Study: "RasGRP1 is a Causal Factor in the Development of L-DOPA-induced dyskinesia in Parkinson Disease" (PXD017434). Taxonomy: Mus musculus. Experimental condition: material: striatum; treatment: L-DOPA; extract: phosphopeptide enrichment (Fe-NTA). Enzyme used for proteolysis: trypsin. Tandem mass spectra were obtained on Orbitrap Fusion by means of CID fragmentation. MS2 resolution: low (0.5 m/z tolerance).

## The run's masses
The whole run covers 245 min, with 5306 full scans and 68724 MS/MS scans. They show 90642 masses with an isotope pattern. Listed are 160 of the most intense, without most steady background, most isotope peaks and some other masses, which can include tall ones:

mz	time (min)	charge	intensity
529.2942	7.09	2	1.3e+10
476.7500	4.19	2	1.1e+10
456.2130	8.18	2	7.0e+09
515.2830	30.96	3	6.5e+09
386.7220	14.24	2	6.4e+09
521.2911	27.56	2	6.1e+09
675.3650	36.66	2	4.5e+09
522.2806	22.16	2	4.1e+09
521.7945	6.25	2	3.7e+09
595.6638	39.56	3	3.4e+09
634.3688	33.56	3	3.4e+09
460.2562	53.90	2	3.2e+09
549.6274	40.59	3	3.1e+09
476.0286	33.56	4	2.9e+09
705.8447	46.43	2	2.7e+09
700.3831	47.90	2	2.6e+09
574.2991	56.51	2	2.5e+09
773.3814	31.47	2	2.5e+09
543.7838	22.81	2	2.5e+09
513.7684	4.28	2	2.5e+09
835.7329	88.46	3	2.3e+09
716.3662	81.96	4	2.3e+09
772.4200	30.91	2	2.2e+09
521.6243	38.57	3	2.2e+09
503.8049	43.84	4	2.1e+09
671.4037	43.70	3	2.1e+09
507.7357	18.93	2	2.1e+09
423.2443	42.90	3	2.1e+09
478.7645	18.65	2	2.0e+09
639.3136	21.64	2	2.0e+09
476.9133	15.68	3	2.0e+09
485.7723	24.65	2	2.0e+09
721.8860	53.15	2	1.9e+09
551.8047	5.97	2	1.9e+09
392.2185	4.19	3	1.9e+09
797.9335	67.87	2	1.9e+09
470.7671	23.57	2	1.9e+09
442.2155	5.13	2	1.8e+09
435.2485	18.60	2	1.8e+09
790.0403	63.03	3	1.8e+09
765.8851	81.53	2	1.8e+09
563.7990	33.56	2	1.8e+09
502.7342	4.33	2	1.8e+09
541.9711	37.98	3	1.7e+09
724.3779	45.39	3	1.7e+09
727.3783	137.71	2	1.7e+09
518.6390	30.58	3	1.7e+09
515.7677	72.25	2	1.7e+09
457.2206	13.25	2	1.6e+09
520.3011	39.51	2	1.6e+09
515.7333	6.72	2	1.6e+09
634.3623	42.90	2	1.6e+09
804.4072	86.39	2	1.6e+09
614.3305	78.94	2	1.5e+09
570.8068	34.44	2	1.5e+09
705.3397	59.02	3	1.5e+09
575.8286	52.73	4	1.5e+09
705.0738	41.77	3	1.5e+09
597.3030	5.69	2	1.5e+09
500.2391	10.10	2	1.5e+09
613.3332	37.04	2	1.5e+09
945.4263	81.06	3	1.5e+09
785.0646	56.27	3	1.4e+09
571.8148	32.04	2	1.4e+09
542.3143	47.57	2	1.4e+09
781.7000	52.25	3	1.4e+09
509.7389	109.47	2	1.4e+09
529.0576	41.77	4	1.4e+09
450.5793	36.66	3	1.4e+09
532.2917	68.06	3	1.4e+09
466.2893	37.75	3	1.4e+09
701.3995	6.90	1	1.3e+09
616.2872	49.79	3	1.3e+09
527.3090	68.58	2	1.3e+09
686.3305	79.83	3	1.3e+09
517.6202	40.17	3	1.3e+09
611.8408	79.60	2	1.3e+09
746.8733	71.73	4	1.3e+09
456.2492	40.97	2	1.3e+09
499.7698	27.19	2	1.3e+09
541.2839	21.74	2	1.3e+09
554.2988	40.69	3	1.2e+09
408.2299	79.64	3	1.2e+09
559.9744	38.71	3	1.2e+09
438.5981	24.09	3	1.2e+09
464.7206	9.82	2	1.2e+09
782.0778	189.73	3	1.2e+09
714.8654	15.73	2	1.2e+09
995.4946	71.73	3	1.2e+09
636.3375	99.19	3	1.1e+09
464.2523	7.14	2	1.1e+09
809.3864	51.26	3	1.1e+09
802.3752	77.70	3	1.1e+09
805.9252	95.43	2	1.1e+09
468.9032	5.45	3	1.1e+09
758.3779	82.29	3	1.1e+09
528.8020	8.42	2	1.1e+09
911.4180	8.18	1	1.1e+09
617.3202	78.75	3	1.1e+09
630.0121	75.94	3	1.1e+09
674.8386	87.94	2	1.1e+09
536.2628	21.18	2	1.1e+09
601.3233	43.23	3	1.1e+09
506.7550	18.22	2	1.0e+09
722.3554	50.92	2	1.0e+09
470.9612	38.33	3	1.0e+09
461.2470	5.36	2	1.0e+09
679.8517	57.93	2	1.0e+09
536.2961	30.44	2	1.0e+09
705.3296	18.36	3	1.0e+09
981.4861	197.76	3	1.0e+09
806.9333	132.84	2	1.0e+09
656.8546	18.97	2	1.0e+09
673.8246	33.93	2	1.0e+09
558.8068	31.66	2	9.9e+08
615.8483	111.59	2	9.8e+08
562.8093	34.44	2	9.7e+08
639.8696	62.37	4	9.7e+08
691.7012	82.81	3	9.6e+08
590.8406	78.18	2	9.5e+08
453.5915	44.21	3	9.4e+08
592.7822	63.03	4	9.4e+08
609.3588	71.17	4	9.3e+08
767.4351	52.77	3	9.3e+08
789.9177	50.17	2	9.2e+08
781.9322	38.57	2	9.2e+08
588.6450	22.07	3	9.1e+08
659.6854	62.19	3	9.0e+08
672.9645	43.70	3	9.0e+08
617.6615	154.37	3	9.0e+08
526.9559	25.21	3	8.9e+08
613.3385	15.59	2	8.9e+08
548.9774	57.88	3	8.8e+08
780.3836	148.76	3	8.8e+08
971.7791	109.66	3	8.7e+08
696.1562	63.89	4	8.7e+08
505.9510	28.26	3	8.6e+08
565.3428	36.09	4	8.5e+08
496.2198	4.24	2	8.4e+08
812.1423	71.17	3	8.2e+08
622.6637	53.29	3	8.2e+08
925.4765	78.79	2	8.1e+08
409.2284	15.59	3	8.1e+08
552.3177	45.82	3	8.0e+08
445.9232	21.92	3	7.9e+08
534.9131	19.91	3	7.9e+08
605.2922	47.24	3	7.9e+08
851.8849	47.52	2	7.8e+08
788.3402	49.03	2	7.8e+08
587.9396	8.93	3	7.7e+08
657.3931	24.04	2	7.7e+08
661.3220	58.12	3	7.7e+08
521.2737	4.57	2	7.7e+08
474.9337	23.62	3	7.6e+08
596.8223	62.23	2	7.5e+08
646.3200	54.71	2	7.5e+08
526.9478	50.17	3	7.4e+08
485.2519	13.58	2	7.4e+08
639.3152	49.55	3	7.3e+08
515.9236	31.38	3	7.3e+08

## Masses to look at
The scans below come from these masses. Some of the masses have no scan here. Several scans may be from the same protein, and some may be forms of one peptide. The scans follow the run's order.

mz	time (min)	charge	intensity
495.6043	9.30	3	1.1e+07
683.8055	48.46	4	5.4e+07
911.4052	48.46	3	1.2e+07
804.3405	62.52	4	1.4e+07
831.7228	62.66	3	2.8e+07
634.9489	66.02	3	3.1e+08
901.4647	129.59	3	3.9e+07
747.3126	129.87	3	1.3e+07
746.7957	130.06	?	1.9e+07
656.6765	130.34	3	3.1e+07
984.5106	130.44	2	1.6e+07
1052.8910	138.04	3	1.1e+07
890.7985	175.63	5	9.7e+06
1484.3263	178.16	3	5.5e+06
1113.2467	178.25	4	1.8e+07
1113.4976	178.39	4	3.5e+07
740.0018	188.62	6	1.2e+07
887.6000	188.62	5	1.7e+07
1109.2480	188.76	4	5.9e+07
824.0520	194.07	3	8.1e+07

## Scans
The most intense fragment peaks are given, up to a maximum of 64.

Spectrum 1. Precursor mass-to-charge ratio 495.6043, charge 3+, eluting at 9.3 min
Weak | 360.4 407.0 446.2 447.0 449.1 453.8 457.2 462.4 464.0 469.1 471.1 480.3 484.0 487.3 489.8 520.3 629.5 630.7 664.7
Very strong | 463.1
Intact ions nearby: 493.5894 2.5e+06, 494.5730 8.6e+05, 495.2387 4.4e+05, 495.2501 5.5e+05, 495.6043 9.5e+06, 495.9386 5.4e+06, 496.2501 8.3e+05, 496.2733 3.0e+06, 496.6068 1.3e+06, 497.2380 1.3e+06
Peak assignments: 489.8 is prec-H2O^3
Sequences that fit:
#1 (ac)-MWTGGRRPGRLR	0.60
#2 something unlisted	0.40
Protein: Brain-enriched guanylate kinase-associated (Begain, F8WIG2), if the peptide is right

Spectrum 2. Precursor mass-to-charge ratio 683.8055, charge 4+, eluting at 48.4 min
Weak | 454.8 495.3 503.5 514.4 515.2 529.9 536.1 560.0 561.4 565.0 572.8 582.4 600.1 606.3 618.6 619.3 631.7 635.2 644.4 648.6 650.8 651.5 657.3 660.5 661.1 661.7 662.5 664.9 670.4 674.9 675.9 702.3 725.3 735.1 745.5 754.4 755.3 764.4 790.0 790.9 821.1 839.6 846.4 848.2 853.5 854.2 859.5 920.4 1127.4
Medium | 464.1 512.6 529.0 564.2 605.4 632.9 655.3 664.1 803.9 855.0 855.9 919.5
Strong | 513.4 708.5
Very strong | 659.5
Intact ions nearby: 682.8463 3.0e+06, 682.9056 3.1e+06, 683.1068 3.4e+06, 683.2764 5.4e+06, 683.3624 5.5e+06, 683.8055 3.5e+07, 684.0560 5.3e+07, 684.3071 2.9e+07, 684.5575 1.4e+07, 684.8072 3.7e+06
Peak assignments: 464.1 is y9-H3PO4^2 | 513.4 is y5 | 514.4 is y5+i | 529.0 is b7^2 | 561.4 is b3 | 564.2 is b8^2 | 582.4 is y6-H3PO4 | 605.4 is y18^3 | 632.9 is b9^2 | 659.5 is prec-H3PO4^4 | 708.5 is b19-H3PO4^3 | 855.0 is b15^2 | 919.5 is b6 | 920.4 is b6+i | 1127.4 is b8
Sequences that fit:
#1 (tmt)-DSEGWDHAHGGGTGDTSRS(ph)PAGLR	0.85
#2 something unlisted	0.15
Protein: Rabphilin-3A (Rph3a, P47708)

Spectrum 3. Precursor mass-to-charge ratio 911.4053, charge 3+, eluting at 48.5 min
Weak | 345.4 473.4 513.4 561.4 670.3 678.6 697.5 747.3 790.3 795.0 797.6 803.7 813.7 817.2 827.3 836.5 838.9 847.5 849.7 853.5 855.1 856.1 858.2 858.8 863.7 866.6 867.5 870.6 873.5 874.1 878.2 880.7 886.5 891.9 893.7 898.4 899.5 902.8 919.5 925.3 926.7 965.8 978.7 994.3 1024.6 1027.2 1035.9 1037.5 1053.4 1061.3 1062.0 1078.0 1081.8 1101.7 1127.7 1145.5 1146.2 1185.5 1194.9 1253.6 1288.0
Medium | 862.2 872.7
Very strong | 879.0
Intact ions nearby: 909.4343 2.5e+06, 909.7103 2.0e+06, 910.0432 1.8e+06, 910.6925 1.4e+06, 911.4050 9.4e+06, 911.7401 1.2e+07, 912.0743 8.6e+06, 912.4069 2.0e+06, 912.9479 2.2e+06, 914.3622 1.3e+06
Same neutral mass as scan 2, at another charge and at about the same time. Shared peaks include scan 2's b6, b15^2 and y5.
Peak assignments: 513.4 is y5 | 803.7 is y16^2 | 855.1 is b15^2 | 858.8 is y18-H3PO4^2 | 879.0 is prec-H3PO4^3 | 919.5 is b6 | 926.7 is y9-H3PO4 | 1024.6 is y9 | 1101.7 is b19-H2O^2
Sequences that fit:
#1 (tmt)-DSEGWDHAHGGGTGDTSRS(ph)PAGLR	0.75
#2 (tmt)-DSEGWDHAHGGGTGDTS(ph)RSPAGLR	0.10
#3 something unlisted	0.15
Protein: Rabphilin-3A (Rph3a, P47708)

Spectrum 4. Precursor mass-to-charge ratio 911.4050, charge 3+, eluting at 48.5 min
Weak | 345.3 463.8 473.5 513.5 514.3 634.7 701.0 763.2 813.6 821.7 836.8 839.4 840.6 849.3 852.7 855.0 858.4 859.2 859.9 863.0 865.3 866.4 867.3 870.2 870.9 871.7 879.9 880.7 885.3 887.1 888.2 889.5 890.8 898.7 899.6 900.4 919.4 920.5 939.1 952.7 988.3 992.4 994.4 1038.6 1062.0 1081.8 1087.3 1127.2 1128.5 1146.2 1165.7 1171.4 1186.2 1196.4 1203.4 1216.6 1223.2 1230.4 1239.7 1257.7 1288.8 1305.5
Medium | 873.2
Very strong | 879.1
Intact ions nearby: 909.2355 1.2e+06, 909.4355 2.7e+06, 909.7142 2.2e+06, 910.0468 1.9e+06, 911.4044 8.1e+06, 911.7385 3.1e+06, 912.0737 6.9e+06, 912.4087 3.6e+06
Same neutral mass as scan 2, in a different charge state and at about the same time. The peaks in common include that scan's b6, b15^2 and y5.
Peak assignments: 513.5 is y5 | 855.0 is b15^2 | 858.4 is y18-H3PO4^2 | 879.1 is prec-H3PO4^3 | 919.4 is b6 | 920.5 is b6+i
Sequences that fit:
#1 (tmt)-DSEGWDHAHGGGTGDTSRS(ph)PAGLR	0.60
#2 (tmt)-DSEGWDHAHGGGTGDTS(ph)RSPAGLR	0.20
#3 (tmt)-DSEGWDHAHGGGTGDT(ph)SRSPAGLR	0.10
Protein: Rabphilin-3A (Rph3a, P47708)

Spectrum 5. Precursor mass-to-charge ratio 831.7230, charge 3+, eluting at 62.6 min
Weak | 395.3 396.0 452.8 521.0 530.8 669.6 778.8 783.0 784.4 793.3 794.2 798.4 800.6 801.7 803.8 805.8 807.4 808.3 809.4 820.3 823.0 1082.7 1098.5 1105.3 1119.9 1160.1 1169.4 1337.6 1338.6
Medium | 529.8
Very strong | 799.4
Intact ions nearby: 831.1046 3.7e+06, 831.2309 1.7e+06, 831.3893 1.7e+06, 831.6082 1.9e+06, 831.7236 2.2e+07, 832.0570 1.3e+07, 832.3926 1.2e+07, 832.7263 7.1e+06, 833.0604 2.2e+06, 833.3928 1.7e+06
Peak assignments: 395.3 is y5^2 | 529.8 is y8^2 | 784.4 is b6 | 799.4 is prec-H3PO4^3 | 1337.6 is b15-H3PO4 | 1338.6 is b15-H3PO4+i
Sequences that fit:
#1 (tmt)-YYGGGGGGGAAGGGS(ph)PGDK(tmt)AEGR	0.90
Protein: Brain-enriched guanylate kinase-associated (Begain, F8WIG2)

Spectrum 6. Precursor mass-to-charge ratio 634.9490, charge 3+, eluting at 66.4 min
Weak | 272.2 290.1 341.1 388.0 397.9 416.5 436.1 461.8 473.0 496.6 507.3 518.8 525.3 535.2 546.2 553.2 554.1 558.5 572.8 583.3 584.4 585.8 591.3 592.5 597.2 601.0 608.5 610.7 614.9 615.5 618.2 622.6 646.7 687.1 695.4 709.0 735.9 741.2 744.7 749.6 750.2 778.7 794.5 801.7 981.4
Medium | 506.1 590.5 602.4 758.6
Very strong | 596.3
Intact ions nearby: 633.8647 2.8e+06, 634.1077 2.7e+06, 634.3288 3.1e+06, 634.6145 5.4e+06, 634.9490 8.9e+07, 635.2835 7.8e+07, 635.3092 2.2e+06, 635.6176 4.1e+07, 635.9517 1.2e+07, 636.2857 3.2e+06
Peak assignments: 290.1 is y3-H3PO4 | 341.1 is b3^2 | 388.0 is y3 | 397.9 is b4^2 | 461.8 is b5^2 | 506.1 is b10^3 or y9-H3PO4^2 | 553.2 is b2 | 554.1 is b2+i | 583.3 is b7^2 | 590.5 is b12^3 | 602.4 is prec-H3PO4^3 | 709.0 is b9^2 | 758.6 is b10^2 | 801.7 is b11^2 | 981.4 is y8
Sequences that fit:
#1 (tmt)-WHQLQNENHVSS(ph)D	0.75
#2 (tmt)-WHQLQNENHVS(ph)SD	0.20
Protein: Rabphilin-3A (Rph3a, P47708)

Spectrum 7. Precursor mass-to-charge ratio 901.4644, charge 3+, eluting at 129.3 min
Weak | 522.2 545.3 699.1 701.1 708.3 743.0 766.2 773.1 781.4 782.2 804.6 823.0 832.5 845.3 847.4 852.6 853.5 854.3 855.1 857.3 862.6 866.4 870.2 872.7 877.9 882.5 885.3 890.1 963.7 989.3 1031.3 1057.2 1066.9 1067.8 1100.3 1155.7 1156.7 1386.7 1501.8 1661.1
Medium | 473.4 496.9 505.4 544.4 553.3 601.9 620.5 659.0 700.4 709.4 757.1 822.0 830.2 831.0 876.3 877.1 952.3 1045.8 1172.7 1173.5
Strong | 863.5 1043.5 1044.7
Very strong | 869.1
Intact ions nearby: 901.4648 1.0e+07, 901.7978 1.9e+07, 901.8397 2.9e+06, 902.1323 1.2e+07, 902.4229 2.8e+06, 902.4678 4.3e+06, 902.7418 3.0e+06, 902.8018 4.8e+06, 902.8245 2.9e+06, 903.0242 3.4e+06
Peak assignments: 473.4 is b3-H3PO4 | 505.4 is y2 | 522.2 is y7^2 | 544.4 is b4-H3PO4 | 601.9 is b9^2 | 620.5 is y3 | 659.0 is b10^2 | 700.4 is b11-H2O^2 | 709.4 is b11^2 | 757.1 is b12-H2O^2 | 766.2 is b12^2 | 781.4 is b13-H3PO4^2 | 830.2 is b14-H3PO4^2 or b13^2 | 847.4 is y5 | 853.5 is b6 | 869.1 is prec-H3PO4^3 | 876.3 is y13^2 | 952.3 is b7 | 1031.3 is y16^2 | 1043.5 is y7 | 1044.7 is y7+i | 1066.9 is y17^2 | 1172.7 is y8 | 1173.5 is y8+i | 1386.7 is y10
Sequences that fit:
#1 (tmt)-SS(ph)SAPNVHINTIEPVNIDEK(tmt)	0.40
#2 (tmt)-SSS(ph)APNVHINTIEPVNIDEK(tmt)	0.30
#3 (tmt)-S(ph)SSAPNVHINTIEPVNIDEK(tmt)	0.25
Protein: a variant or close relative of Serine/threonine-protein kinase B-raf (Braf, P28028)

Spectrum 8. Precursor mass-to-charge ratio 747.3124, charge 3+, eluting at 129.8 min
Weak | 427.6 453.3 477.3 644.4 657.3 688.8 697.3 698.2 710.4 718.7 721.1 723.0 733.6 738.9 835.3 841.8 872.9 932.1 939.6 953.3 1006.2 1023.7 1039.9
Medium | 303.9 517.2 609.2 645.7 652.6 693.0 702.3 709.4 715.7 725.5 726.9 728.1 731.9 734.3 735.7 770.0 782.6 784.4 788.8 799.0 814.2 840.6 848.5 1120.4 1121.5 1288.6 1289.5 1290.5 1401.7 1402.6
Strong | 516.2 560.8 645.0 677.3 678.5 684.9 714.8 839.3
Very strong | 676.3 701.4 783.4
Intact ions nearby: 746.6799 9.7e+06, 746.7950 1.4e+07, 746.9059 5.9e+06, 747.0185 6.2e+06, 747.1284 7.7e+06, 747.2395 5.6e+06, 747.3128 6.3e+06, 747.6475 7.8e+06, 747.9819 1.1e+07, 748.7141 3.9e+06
Peak assignments: 516.2 is y4 | 560.8 is y9^2 | 609.2 is b8^2 | 645.0 is b9^2 | 676.3 is y5 | 677.3 is y5+i | 701.4 is b10^2 | 839.3 is y6 | 1120.4 is b7 or y9 | 1288.6 is b9 | 1289.5 is b9+i | 1401.7 is b10
Sequences that fit:
#1 (tmt)-GDIY(ph)C(cam)SDPALYC(cam)PDER	0.55
#2 (tmt)-GDIYC(cam)S(ph)DPALYC(cam)PDER	0.35
Protein: Brain-enriched guanylate kinase-associated (Begain, F8WIG2)

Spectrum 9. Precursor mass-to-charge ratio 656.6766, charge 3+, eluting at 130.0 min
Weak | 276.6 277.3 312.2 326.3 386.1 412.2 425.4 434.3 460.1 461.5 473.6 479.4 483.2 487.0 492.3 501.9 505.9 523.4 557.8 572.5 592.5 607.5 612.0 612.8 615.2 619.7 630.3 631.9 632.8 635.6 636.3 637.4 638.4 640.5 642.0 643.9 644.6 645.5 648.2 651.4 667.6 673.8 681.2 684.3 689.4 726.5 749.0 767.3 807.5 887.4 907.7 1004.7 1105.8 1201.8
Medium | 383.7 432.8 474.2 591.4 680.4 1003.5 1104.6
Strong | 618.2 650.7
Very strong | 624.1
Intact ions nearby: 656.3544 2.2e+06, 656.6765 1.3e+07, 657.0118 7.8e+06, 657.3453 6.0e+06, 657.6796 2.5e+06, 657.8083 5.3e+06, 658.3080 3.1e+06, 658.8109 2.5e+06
Peak assignments: 276.6 is b3-H3PO4^2 | 383.7 is b5-H3PO4^2 | 386.1 is b1 | 432.8 is b5^2 | 434.3 is b6-H3PO4^2 | 474.2 is y4-H2O | 492.3 is y4 | 591.4 is y5 | 592.5 is y5+i | 624.1 is prec-H3PO4^3 | 631.9 is b9^2 | 640.5 is b10-H3PO4^2 | 650.7 is prec-H2O^3 | 680.4 is b10-H2O^2 | 807.5 is y7 | 1003.5 is y9 | 1004.7 is y9+i | 1104.6 is y10 | 1105.8 is y10+i
Sequences that fit:
#1 (tmt)-RPS(ph)VDTPVTDVGFLR	0.99
Protein: Brain-enriched guanylate kinase-associated (Begain, F8WIG2)

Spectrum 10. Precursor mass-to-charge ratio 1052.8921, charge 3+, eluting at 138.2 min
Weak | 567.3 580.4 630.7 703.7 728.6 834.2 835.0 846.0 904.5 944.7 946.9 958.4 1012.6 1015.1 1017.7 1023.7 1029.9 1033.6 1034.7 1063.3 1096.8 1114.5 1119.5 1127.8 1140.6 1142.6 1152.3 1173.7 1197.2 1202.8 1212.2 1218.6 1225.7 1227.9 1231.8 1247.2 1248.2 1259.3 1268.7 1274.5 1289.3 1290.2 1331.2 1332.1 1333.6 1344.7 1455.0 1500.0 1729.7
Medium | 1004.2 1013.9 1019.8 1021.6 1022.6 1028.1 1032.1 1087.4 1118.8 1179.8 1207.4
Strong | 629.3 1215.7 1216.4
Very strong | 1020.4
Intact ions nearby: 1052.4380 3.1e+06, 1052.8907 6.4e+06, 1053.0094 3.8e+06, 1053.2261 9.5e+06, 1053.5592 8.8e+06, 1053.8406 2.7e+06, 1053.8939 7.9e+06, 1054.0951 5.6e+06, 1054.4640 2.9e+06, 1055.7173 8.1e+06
Peak assignments: 629.3 is b5-H3PO4 | 834.2 is y5 | 1019.8 is y16^2 | 1118.8 is y18^2 | 1215.7 is y20^2 | 1216.4 is b10
Sequences that fit:
#1 (tmt)-TSAAS(ph)PPVVPSAEQPRPIVEEELSK(tmt)	0.55
#2 (tmt)-TS(ph)AASPPVVPSAEQPRPIVEEELSK(tmt)	0.25
#3 (tmt)-T(ph)SAASPPVVPSAEQPRPIVEEELSK(tmt)	0.10
Protein: Protein phosphatase inhibitor 2 (Ppp1r2, Q9DCL8)

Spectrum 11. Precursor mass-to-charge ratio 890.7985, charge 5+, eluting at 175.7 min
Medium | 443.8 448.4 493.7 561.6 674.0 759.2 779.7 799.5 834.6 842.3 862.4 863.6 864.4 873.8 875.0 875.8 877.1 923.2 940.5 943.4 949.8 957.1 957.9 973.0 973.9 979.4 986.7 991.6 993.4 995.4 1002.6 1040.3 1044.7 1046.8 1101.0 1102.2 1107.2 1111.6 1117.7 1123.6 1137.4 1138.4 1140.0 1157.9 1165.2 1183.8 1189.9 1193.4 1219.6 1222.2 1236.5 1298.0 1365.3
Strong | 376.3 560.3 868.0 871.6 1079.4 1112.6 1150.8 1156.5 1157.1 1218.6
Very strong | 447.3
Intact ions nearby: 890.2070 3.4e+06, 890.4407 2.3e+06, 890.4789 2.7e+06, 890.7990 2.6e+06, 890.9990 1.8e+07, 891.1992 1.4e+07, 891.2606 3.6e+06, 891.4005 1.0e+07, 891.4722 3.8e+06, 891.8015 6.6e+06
Peak assignments: 376.3 is y1 | 447.3 is y2 | 448.4 is y2+i | 560.3 is y3 | 759.2 is y12^2 | 779.7 is b11^2 | 864.4 is b13^2 | 871.6 is prec-H3PO4^5 | 979.4 is b15^2 or b7-NH3 | 986.7 is y7 | 1117.7 is y8 | 1137.4 is b18^2 | 1218.6 is b19^2
Sequences that fit:
#1 (tmt)-IDEPNTPYHNM(ox)IGDDEDAYSDS(ph)EGNEVMTPDILAK(tmt)	0.25
#2 (tmt)-IDEPNT(ph)PYHNM(ox)IGDDEDAYSDSEGNEVMTPDILAK(tmt)	0.20
#3 (tmt)-IDEPNTPYHNM(ox)IGDDEDAYS(ph)DSEGNEVMTPDILAK(tmt)	0.20
#4 (tmt)-IDEPNTPYHNM(ox)IGDDEDAY(ph)SDSEGNEVMTPDILAK(tmt)	0.20
#5 something unlisted	0.15
Protein: Protein phosphatase inhibitor 2 (Ppp1r2, Q9DCL8)

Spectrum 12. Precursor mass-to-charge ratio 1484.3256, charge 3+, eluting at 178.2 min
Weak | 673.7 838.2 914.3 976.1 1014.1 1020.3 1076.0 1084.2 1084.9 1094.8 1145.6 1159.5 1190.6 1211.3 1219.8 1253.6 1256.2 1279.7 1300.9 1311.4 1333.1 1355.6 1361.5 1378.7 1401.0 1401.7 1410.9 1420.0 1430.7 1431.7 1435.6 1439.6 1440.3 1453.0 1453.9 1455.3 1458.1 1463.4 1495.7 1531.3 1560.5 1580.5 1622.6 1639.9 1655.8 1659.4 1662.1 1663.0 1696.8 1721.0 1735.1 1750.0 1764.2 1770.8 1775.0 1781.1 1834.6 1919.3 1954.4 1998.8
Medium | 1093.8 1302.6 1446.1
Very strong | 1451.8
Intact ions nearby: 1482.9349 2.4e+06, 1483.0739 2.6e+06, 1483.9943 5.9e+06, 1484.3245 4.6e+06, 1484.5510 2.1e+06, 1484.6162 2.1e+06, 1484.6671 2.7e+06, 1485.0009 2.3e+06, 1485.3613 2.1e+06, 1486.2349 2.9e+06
Peak assignments: 673.7 is y4 | 1084.2 is y18-H3PO4^2 | 1093.8 is b17^2 | 1190.6 is y19^2 | 1302.6 is b21-H3PO4^2 | 1446.1 is y24-H2O^2 | 1451.8 is prec-H3PO4^3 | 1455.3 is y24^2 | 1495.7 is b25-H3PO4^2 | 1659.4 is b27^2 | 1662.1 is y13 | 1663.0 is y13+i
Sequences that fit:
#1 (tmt)-IDEPNTPYHNMIGDDEDAYS(ph)DSEGNEVM(ox)TPDILAK(tmt) selected as M+1	0.25
#2 (tmt)-IDEPNTPYHNMIGDDEDAYSDS(ph)EGNEVM(ox)TPDILAK(tmt) selected as M+1	0.25
#3 (tmt)-IDEPNTPYHNMIGDDEDAYSDSEGNEVM(ox)T(ph)PDILAK(tmt) selected as M+1	0.20
#4 something unlisted	0.30
Protein: Protein phosphatase inhibitor 2 (Ppp1r2, Q9DCL8), if the peptide is right

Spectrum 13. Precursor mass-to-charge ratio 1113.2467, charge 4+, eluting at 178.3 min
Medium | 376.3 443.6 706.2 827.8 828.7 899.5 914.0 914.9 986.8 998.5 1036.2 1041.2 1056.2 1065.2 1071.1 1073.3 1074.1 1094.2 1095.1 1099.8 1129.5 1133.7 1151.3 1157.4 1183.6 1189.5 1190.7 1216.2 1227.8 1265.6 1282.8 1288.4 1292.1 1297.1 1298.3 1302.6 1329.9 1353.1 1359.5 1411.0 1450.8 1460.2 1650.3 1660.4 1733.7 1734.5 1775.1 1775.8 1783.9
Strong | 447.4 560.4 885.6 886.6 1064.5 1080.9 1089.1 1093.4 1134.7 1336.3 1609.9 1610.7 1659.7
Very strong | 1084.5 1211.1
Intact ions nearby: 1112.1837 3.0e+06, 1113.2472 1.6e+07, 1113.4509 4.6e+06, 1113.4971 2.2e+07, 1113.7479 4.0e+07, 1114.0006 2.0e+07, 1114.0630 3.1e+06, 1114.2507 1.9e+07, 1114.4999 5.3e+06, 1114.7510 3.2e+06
Peak assignments: 376.3 is y1 | 443.6 is y6^2 | 447.4 is y2 | 560.4 is y3 | 706.2 is b10^2 | 885.6 is y6 | 899.5 is b6 | 914.0 is b14^2 | 914.9 is y14^2 | 986.8 is y7 | 1036.2 is b16^2 | 1084.5 is b17-H2O^2 or y18-H3PO4^2 | 1089.1 is prec-H3PO4^4 | 1093.4 is b17^2 | 1129.5 is b18^2 | 1133.7 is y8 | 1302.6 is b21-H2O^2 | 1450.8 is b23-H2O^2 | 1609.9 is b26^2 | 1650.3 is b27-H2O^2
Sequences that fit:
#1 (tmt)-IDEPNTPYHNMIGDDEDAYSDS(ph)EGNEVM(ox)TPDILAK(tmt)	0.40
#2 (tmt)-IDEPNTPYHNMIGDDEDAYS(ph)DSEGNEVM(ox)TPDILAK(tmt)	0.40
#3 (tmt)-IDEPNTPYHNMIGDDEDAY(ph)SDSEGNEVM(ox)TPDILAK(tmt)	0.15
Protein: Protein phosphatase inhibitor 2 (Ppp1r2, Q9DCL8)

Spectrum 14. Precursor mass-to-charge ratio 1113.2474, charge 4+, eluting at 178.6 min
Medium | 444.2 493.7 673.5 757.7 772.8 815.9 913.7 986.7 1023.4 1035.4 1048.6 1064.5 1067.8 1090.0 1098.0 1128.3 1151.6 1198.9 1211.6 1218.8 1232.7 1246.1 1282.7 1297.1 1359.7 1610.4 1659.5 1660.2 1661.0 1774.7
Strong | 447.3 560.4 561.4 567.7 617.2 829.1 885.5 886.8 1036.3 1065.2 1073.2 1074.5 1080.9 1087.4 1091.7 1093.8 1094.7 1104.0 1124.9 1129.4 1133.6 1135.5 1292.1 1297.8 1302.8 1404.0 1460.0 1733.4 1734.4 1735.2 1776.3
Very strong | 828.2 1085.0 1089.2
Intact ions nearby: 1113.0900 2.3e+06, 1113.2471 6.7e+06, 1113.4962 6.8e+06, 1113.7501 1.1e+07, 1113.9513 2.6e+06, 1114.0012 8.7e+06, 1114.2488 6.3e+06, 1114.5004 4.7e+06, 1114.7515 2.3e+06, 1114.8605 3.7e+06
Peak assignments: 447.3 is y2 | 493.7 is y7^2 | 560.4 is y3 | 617.2 is y9^2 | 673.5 is y4 | 828.2 is b12^2 | 885.5 is y6 | 986.7 is y7 | 1036.3 is b16^2 | 1048.6 is y17-H3PO4^2 | 1089.2 is prec-H3PO4^4 | 1093.8 is b17^2 | 1129.4 is b18^2 | 1133.6 is y8 | 1232.7 is y9 | 1246.1 is y20-H2O^2 | 1302.8 is b21-H3PO4^2 | 1460.0 is b23^2 | 1610.4 is b27-H3PO4^2 | 1659.5 is b27^2 | 1776.3 is y29^2
Sequences that fit:
#1 (tmt)-IDEPNTPYHNMIGDDEDAYS(ph)DSEGNEVM(ox)TPDILAK(tmt)	0.30
#2 (tmt)-IDEPNTPYHNMIGDDEDAYSDS(ph)EGNEVM(ox)TPDILAK(tmt)	0.30
#3 (tmt)-IDEPNTPYHNMIGDDEDAY(ph)SDSEGNEVM(ox)TPDILAK(tmt)	0.15
#4 (tmt)-IDEPNT(ph)PYHNMIGDDEDAYSDSEGNEVM(ox)TPDILAK(tmt)	0.15
Protein: Protein phosphatase inhibitor 2 (Ppp1r2, Q9DCL8)

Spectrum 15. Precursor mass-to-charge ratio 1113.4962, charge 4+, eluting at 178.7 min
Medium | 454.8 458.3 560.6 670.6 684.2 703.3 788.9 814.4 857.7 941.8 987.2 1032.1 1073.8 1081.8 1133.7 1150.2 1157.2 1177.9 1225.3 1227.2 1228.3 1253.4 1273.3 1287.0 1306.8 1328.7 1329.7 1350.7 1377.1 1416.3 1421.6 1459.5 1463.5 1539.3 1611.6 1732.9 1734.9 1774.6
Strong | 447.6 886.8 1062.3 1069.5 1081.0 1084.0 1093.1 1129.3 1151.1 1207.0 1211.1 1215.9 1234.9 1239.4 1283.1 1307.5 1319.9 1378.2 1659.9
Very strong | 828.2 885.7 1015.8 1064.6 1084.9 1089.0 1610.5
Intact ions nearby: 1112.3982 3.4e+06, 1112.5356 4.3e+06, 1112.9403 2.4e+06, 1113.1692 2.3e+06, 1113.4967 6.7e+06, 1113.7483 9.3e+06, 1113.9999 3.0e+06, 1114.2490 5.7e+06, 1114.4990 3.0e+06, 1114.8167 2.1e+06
Peak assignments: 447.6 is y2 | 458.3 is b2 | 560.6 is y3 | 885.7 is y6 | 886.8 is y6+i | 1084.9 is b17-H3PO4^2 | 1089.0 is prec-H3PO4^4 | 1093.1 is y18^2 | 1133.7 is y8 or b17^2 | 1459.5 is b23^2 | 1610.5 is b27-H3PO4^2 | 1732.9 is b28^2 | 1734.9 is b12 | 1774.6 is b29-H2O^2
Sequences that fit:
#1 (tmt)-IDEPNT(ph)PYHNMIGDDEDAYSDSEGNEVM(ox)TPDILAK(tmt) selected as M+1	0.40
#2 (tmt)-IDEPNTPYHNMIGDDEDAYSDS(ph)EGNEVM(ox)TPDILAK(tmt) selected as M+1	0.15
#3 (tmt)-IDEPNTPYHNMIGDDEDAYS(ph)DSEGNEVM(ox)TPDILAK(tmt) selected as M+1	0.15
#4 (tmt)-IDEPNTPYHNMIGDDEDAY(ph)SDSEGNEVM(ox)TPDILAK(tmt) selected as M+1	0.05
#5 something unlisted	0.25
Protein: Protein phosphatase inhibitor 2 (Ppp1r2, Q9DCL8), if the peptide is right

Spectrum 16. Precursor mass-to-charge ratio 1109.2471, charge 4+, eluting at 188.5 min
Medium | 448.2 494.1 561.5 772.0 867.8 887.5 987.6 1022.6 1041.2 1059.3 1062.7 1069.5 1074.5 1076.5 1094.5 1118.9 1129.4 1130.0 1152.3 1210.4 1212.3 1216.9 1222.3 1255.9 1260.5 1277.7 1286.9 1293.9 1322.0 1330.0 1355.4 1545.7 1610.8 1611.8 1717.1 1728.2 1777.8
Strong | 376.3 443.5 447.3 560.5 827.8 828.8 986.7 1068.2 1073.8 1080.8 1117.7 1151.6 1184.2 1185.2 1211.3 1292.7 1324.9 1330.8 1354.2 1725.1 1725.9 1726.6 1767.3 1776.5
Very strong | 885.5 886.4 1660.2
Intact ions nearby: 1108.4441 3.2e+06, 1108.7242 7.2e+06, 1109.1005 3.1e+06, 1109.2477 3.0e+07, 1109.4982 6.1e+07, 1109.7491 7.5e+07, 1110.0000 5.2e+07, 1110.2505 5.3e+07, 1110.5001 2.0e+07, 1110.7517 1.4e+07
Peak assignments: 376.3 is y1 | 443.5 is y6^2 | 447.3 is y2 | 448.2 is y2+i | 494.1 is y7^2 | 560.5 is y3 | 561.5 is y3+i | 885.5 is y6 | 986.7 is y7 | 987.6 is y7+i | 1076.5 is b7 | 1117.7 is y8 | 1118.9 is y8+i | 1216.9 is y9 | 1293.9 is b20^2 | 1322.0 is y22^2 | 1725.1 is b28^2 | 1726.6 is b29-H3PO4^2 | 1728.2 is y29^2
Sequences that fit:
#1 (tmt)-IDEPNT(ph)PYHNMIGDDEDAYSDSEGNEVMTPDILAK(tmt)	0.40
#2 (tmt)-IDEPNTPYHNMIGDDEDAYS(ph)DSEGNEVMTPDILAK(tmt)	0.15
#3 (tmt)-IDEPNTPYHNMIGDDEDAYSDS(ph)EGNEVMTPDILAK(tmt)	0.15
#4 (tmt)-IDEPNTPY(ph)HNMIGDDEDAYSDSEGNEVMTPDILAK(tmt)	0.10
#5 something unlisted	0.20
Protein: Protein phosphatase inhibitor 2 (Ppp1r2, Q9DCL8), if the peptide is right

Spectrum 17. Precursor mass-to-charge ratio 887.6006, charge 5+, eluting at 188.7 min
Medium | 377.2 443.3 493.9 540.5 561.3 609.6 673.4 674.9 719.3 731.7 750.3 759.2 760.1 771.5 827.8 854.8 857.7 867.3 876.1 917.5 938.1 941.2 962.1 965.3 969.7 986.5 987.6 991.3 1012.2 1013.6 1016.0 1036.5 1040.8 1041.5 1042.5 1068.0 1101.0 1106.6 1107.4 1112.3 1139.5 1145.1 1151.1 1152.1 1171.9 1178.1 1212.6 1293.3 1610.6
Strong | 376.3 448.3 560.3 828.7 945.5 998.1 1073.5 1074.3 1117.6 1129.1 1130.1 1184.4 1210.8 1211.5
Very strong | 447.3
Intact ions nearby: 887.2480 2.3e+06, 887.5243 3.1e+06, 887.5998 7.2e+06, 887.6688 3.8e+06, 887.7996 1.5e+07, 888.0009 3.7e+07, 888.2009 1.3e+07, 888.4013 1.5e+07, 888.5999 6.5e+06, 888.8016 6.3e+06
Peak assignments: 376.3 is y1 | 377.2 is y1+i | 443.3 is y6^2 | 447.3 is y2 | 448.3 is y2+i | 493.9 is y7^2 | 560.3 is y3 | 561.3 is y3+i | 673.4 is y4 | 771.5 is b11^2 or y5-NH3 | 827.8 is b12^2 | 986.5 is y7 | 1117.6 is y8 | 1129.1 is b18^2 | 1210.8 is b19^2
Sequences that fit:
#1 (tmt)-IDEPNTPYHNMIGDDEDAYSDS(ph)EGNEVMTPDILAK(tmt)	0.35
#2 (tmt)-IDEPNTPYHNMIGDDEDAY(ph)SDSEGNEVMTPDILAK(tmt)	0.25
#3 (tmt)-IDEPNTPYHNMIGDDEDAYS(ph)DSEGNEVMTPDILAK(tmt)	0.20
#4 (tmt)-IDEPNT(ph)PYHNMIGDDEDAYSDSEGNEVMTPDILAK(tmt)	0.10
#5 something unlisted	0.10
Protein: Protein phosphatase inhibitor 2 (Ppp1r2, Q9DCL8)

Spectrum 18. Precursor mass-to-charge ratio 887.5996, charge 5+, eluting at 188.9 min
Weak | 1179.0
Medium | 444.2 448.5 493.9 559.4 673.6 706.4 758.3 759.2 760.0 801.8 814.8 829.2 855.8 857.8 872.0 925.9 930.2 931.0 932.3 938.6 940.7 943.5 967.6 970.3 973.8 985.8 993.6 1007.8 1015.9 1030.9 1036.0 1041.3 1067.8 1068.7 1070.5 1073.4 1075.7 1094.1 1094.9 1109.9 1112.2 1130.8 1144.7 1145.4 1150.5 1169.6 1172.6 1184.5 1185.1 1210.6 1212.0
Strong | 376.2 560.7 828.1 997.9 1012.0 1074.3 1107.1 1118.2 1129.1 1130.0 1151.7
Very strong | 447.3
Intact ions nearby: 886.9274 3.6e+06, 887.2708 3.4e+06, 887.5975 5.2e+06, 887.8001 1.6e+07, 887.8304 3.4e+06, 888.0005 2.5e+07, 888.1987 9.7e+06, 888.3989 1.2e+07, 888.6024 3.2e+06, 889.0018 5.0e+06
Peak assignments: 376.2 is y1 | 447.3 is y2 | 559.4 is a3 | 560.7 is y3 | 673.6 is y4 | 828.1 is b12^2 | 1129.1 is b18^2 | 1210.6 is b19^2
Sequences that fit:
#1 (tmt)-IDEPNTPYHNMIGDDEDAYSDSEGNEVMT(ph)PDILAK(tmt)	0.30
#2 (tmt)-IDEPNTPYHNMIGDDEDAYSDS(ph)EGNEVMTPDILAK(tmt)	0.25
#3 (tmt)-IDEPNTPYHNMIGDDEDAYS(ph)DSEGNEVMTPDILAK(tmt)	0.10
#4 (tmt)-IDEPNTPYHNMIGDDEDAY(ph)SDSEGNEVMTPDILAK(tmt)	0.10
#5 something unlisted	0.25
Protein: Protein phosphatase inhibitor 2 (Ppp1r2, Q9DCL8), if the peptide is right

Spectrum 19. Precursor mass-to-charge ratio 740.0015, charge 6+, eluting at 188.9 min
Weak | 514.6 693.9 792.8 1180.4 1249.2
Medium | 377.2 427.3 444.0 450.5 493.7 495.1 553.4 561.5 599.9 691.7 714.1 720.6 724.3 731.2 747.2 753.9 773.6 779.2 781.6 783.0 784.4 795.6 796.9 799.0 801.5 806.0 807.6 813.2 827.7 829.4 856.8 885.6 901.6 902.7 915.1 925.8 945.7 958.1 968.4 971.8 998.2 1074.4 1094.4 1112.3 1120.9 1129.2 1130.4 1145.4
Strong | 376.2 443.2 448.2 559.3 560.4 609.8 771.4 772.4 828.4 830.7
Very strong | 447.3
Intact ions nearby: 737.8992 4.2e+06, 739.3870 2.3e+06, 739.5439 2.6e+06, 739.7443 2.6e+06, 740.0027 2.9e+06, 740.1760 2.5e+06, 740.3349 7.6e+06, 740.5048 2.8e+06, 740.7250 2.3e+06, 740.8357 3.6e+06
Peak assignments: 376.2 is y1 | 377.2 is y1+i | 443.2 is y6^2 | 447.3 is y2 | 448.2 is y2+i | 559.3 is a3 | 560.4 is y3 | 561.5 is y3+i | 771.4 is b11^2 | 799.0 is y12^2 | 885.6 is y6 | 1129.2 is b18^2
Sequences that fit:
#1 (tmt)-IDEPNTPYHNMIGDDEDAYSDSEGNEVMT(ph)PDILAK(tmt) selected as M+1	0.45
#2 (tmt)-IDEPNTPYHNMIGDDEDAYSDS(ph)EGNEVMTPDILAK(tmt) selected as M+1	0.15
#3 (tmt)-IDEPNTPYHNMIGDDEDAYS(ph)DSEGNEVMTPDILAK(tmt) selected as M+1	0.15
#4 (tmt)-IDEPNTPYHNMIGDDEDAY(ph)SDSEGNEVMTPDILAK(tmt) selected as M+1	0.10
#5 something unlisted	0.15
Protein: Protein phosphatase inhibitor 2 (Ppp1r2, Q9DCL8)

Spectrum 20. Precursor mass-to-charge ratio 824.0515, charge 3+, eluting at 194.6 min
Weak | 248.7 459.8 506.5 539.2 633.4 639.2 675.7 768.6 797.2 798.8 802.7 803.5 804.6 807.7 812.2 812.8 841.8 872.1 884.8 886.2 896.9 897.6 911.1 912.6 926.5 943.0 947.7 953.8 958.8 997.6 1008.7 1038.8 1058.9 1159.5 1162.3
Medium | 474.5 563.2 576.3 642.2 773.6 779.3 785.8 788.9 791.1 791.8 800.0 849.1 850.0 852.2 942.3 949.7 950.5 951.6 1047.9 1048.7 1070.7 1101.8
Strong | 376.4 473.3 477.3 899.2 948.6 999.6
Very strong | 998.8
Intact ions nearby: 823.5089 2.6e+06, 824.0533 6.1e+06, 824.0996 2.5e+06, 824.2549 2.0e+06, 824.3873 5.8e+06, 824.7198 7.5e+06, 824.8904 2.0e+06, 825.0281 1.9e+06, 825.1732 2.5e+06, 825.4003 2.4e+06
Peak assignments: none made
Sequences that fit: unassigned

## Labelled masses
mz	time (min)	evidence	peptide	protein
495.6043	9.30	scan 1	(ac)-MWTGGRRPGRLR (uncertain)	Begain, if the peptide is right
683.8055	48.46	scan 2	(tmt)-DSEGWDHAHGGGTGDTSRS(ph)PAGLR	Rph3a
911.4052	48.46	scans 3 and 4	(tmt)-DSEGWDHAHGGGTGDTSRS(ph)PAGLR (site uncertain)	Rph3a
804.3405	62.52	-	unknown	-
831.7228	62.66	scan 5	(tmt)-YYGGGGGGGAAGGGS(ph)PGDK(tmt)AEGR	Begain
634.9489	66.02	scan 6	(tmt)-WHQLQNENHVSS(ph)D (site uncertain)	Rph3a
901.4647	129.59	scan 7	(tmt)-SS(ph)SAPNVHINTIEPVNIDEK(tmt) (site uncertain)	a variant or close relative of Braf
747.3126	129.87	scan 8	(tmt)-GDIY(ph)C(cam)SDPALYC(cam)PDER (site uncertain)	Begain
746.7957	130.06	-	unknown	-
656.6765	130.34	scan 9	(tmt)-RPS(ph)VDTPVTDVGFLR	Begain
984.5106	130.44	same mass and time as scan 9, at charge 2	(tmt)-RPS(ph)VDTPVTDVGFLR	Begain
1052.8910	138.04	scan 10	(tmt)-TSAAS(ph)PPVVPSAEQPRPIVEEELSK(tmt) (site uncertain)	Ppp1r2
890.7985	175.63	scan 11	(tmt)-IDEPNTPYHNM(ox)IGDDEDAYSDS(ph)EGNEVMTPDILAK(tmt) (site uncertain)	Ppp1r2
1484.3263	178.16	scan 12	(tmt)-IDEPNTPYHNMIGDDEDAYS(ph)DSEGNEVM(ox)TPDILAK(tmt) selected as M+1 (only a guess)	Ppp1r2, if the peptide is right
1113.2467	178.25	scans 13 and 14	(tmt)-IDEPNTPYHNMIGDDEDAYSDS(ph)EGNEVM(ox)TPDILAK(tmt) (site uncertain)	Ppp1r2
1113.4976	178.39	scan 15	(tmt)-IDEPNT(ph)PYHNMIGDDEDAYSDSEGNEVM(ox)TPDILAK(tmt) selected as M+1 (only a guess)	Ppp1r2, if the peptide is right
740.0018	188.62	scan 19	(tmt)-IDEPNTPYHNMIGDDEDAYSDSEGNEVMT(ph)PDILAK(tmt) selected as M+1 (site uncertain)	Ppp1r2
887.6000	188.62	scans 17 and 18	(tmt)-IDEPNTPYHNMIGDDEDAYSDS(ph)EGNEVMTPDILAK(tmt) (site uncertain)	Ppp1r2
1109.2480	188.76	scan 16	(tmt)-IDEPNT(ph)PYHNMIGDDEDAYSDSEGNEVMTPDILAK(tmt) (only a guess)	Ppp1r2, if the peptide is right
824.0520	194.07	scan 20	unknown	-

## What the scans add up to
- Scans 2, 3, 4 and 6: 2 peptides of Rabphilin-3A (Rph3a, P47708). These scans cover residues 244-267 and 669-681 of its 681 residues.
- Scans 5, 8 and 9: 3 peptides of Brain-enriched guanylate kinase-associated (Begain, F8WIG2). These scans cover residues 243-258, 263-277 and 468-490 of its 619 residues. Scan 1 may belong here too.
- Scans 10, 11, 13, 14, 17 and 19: 2 peptides of Protein phosphatase inhibitor 2 (Ppp1r2, Q9DCL8). These scans cover residues 19-43 and 69-103 of its 206 residues. Scans 12, 15, 16 and 18 may belong here too.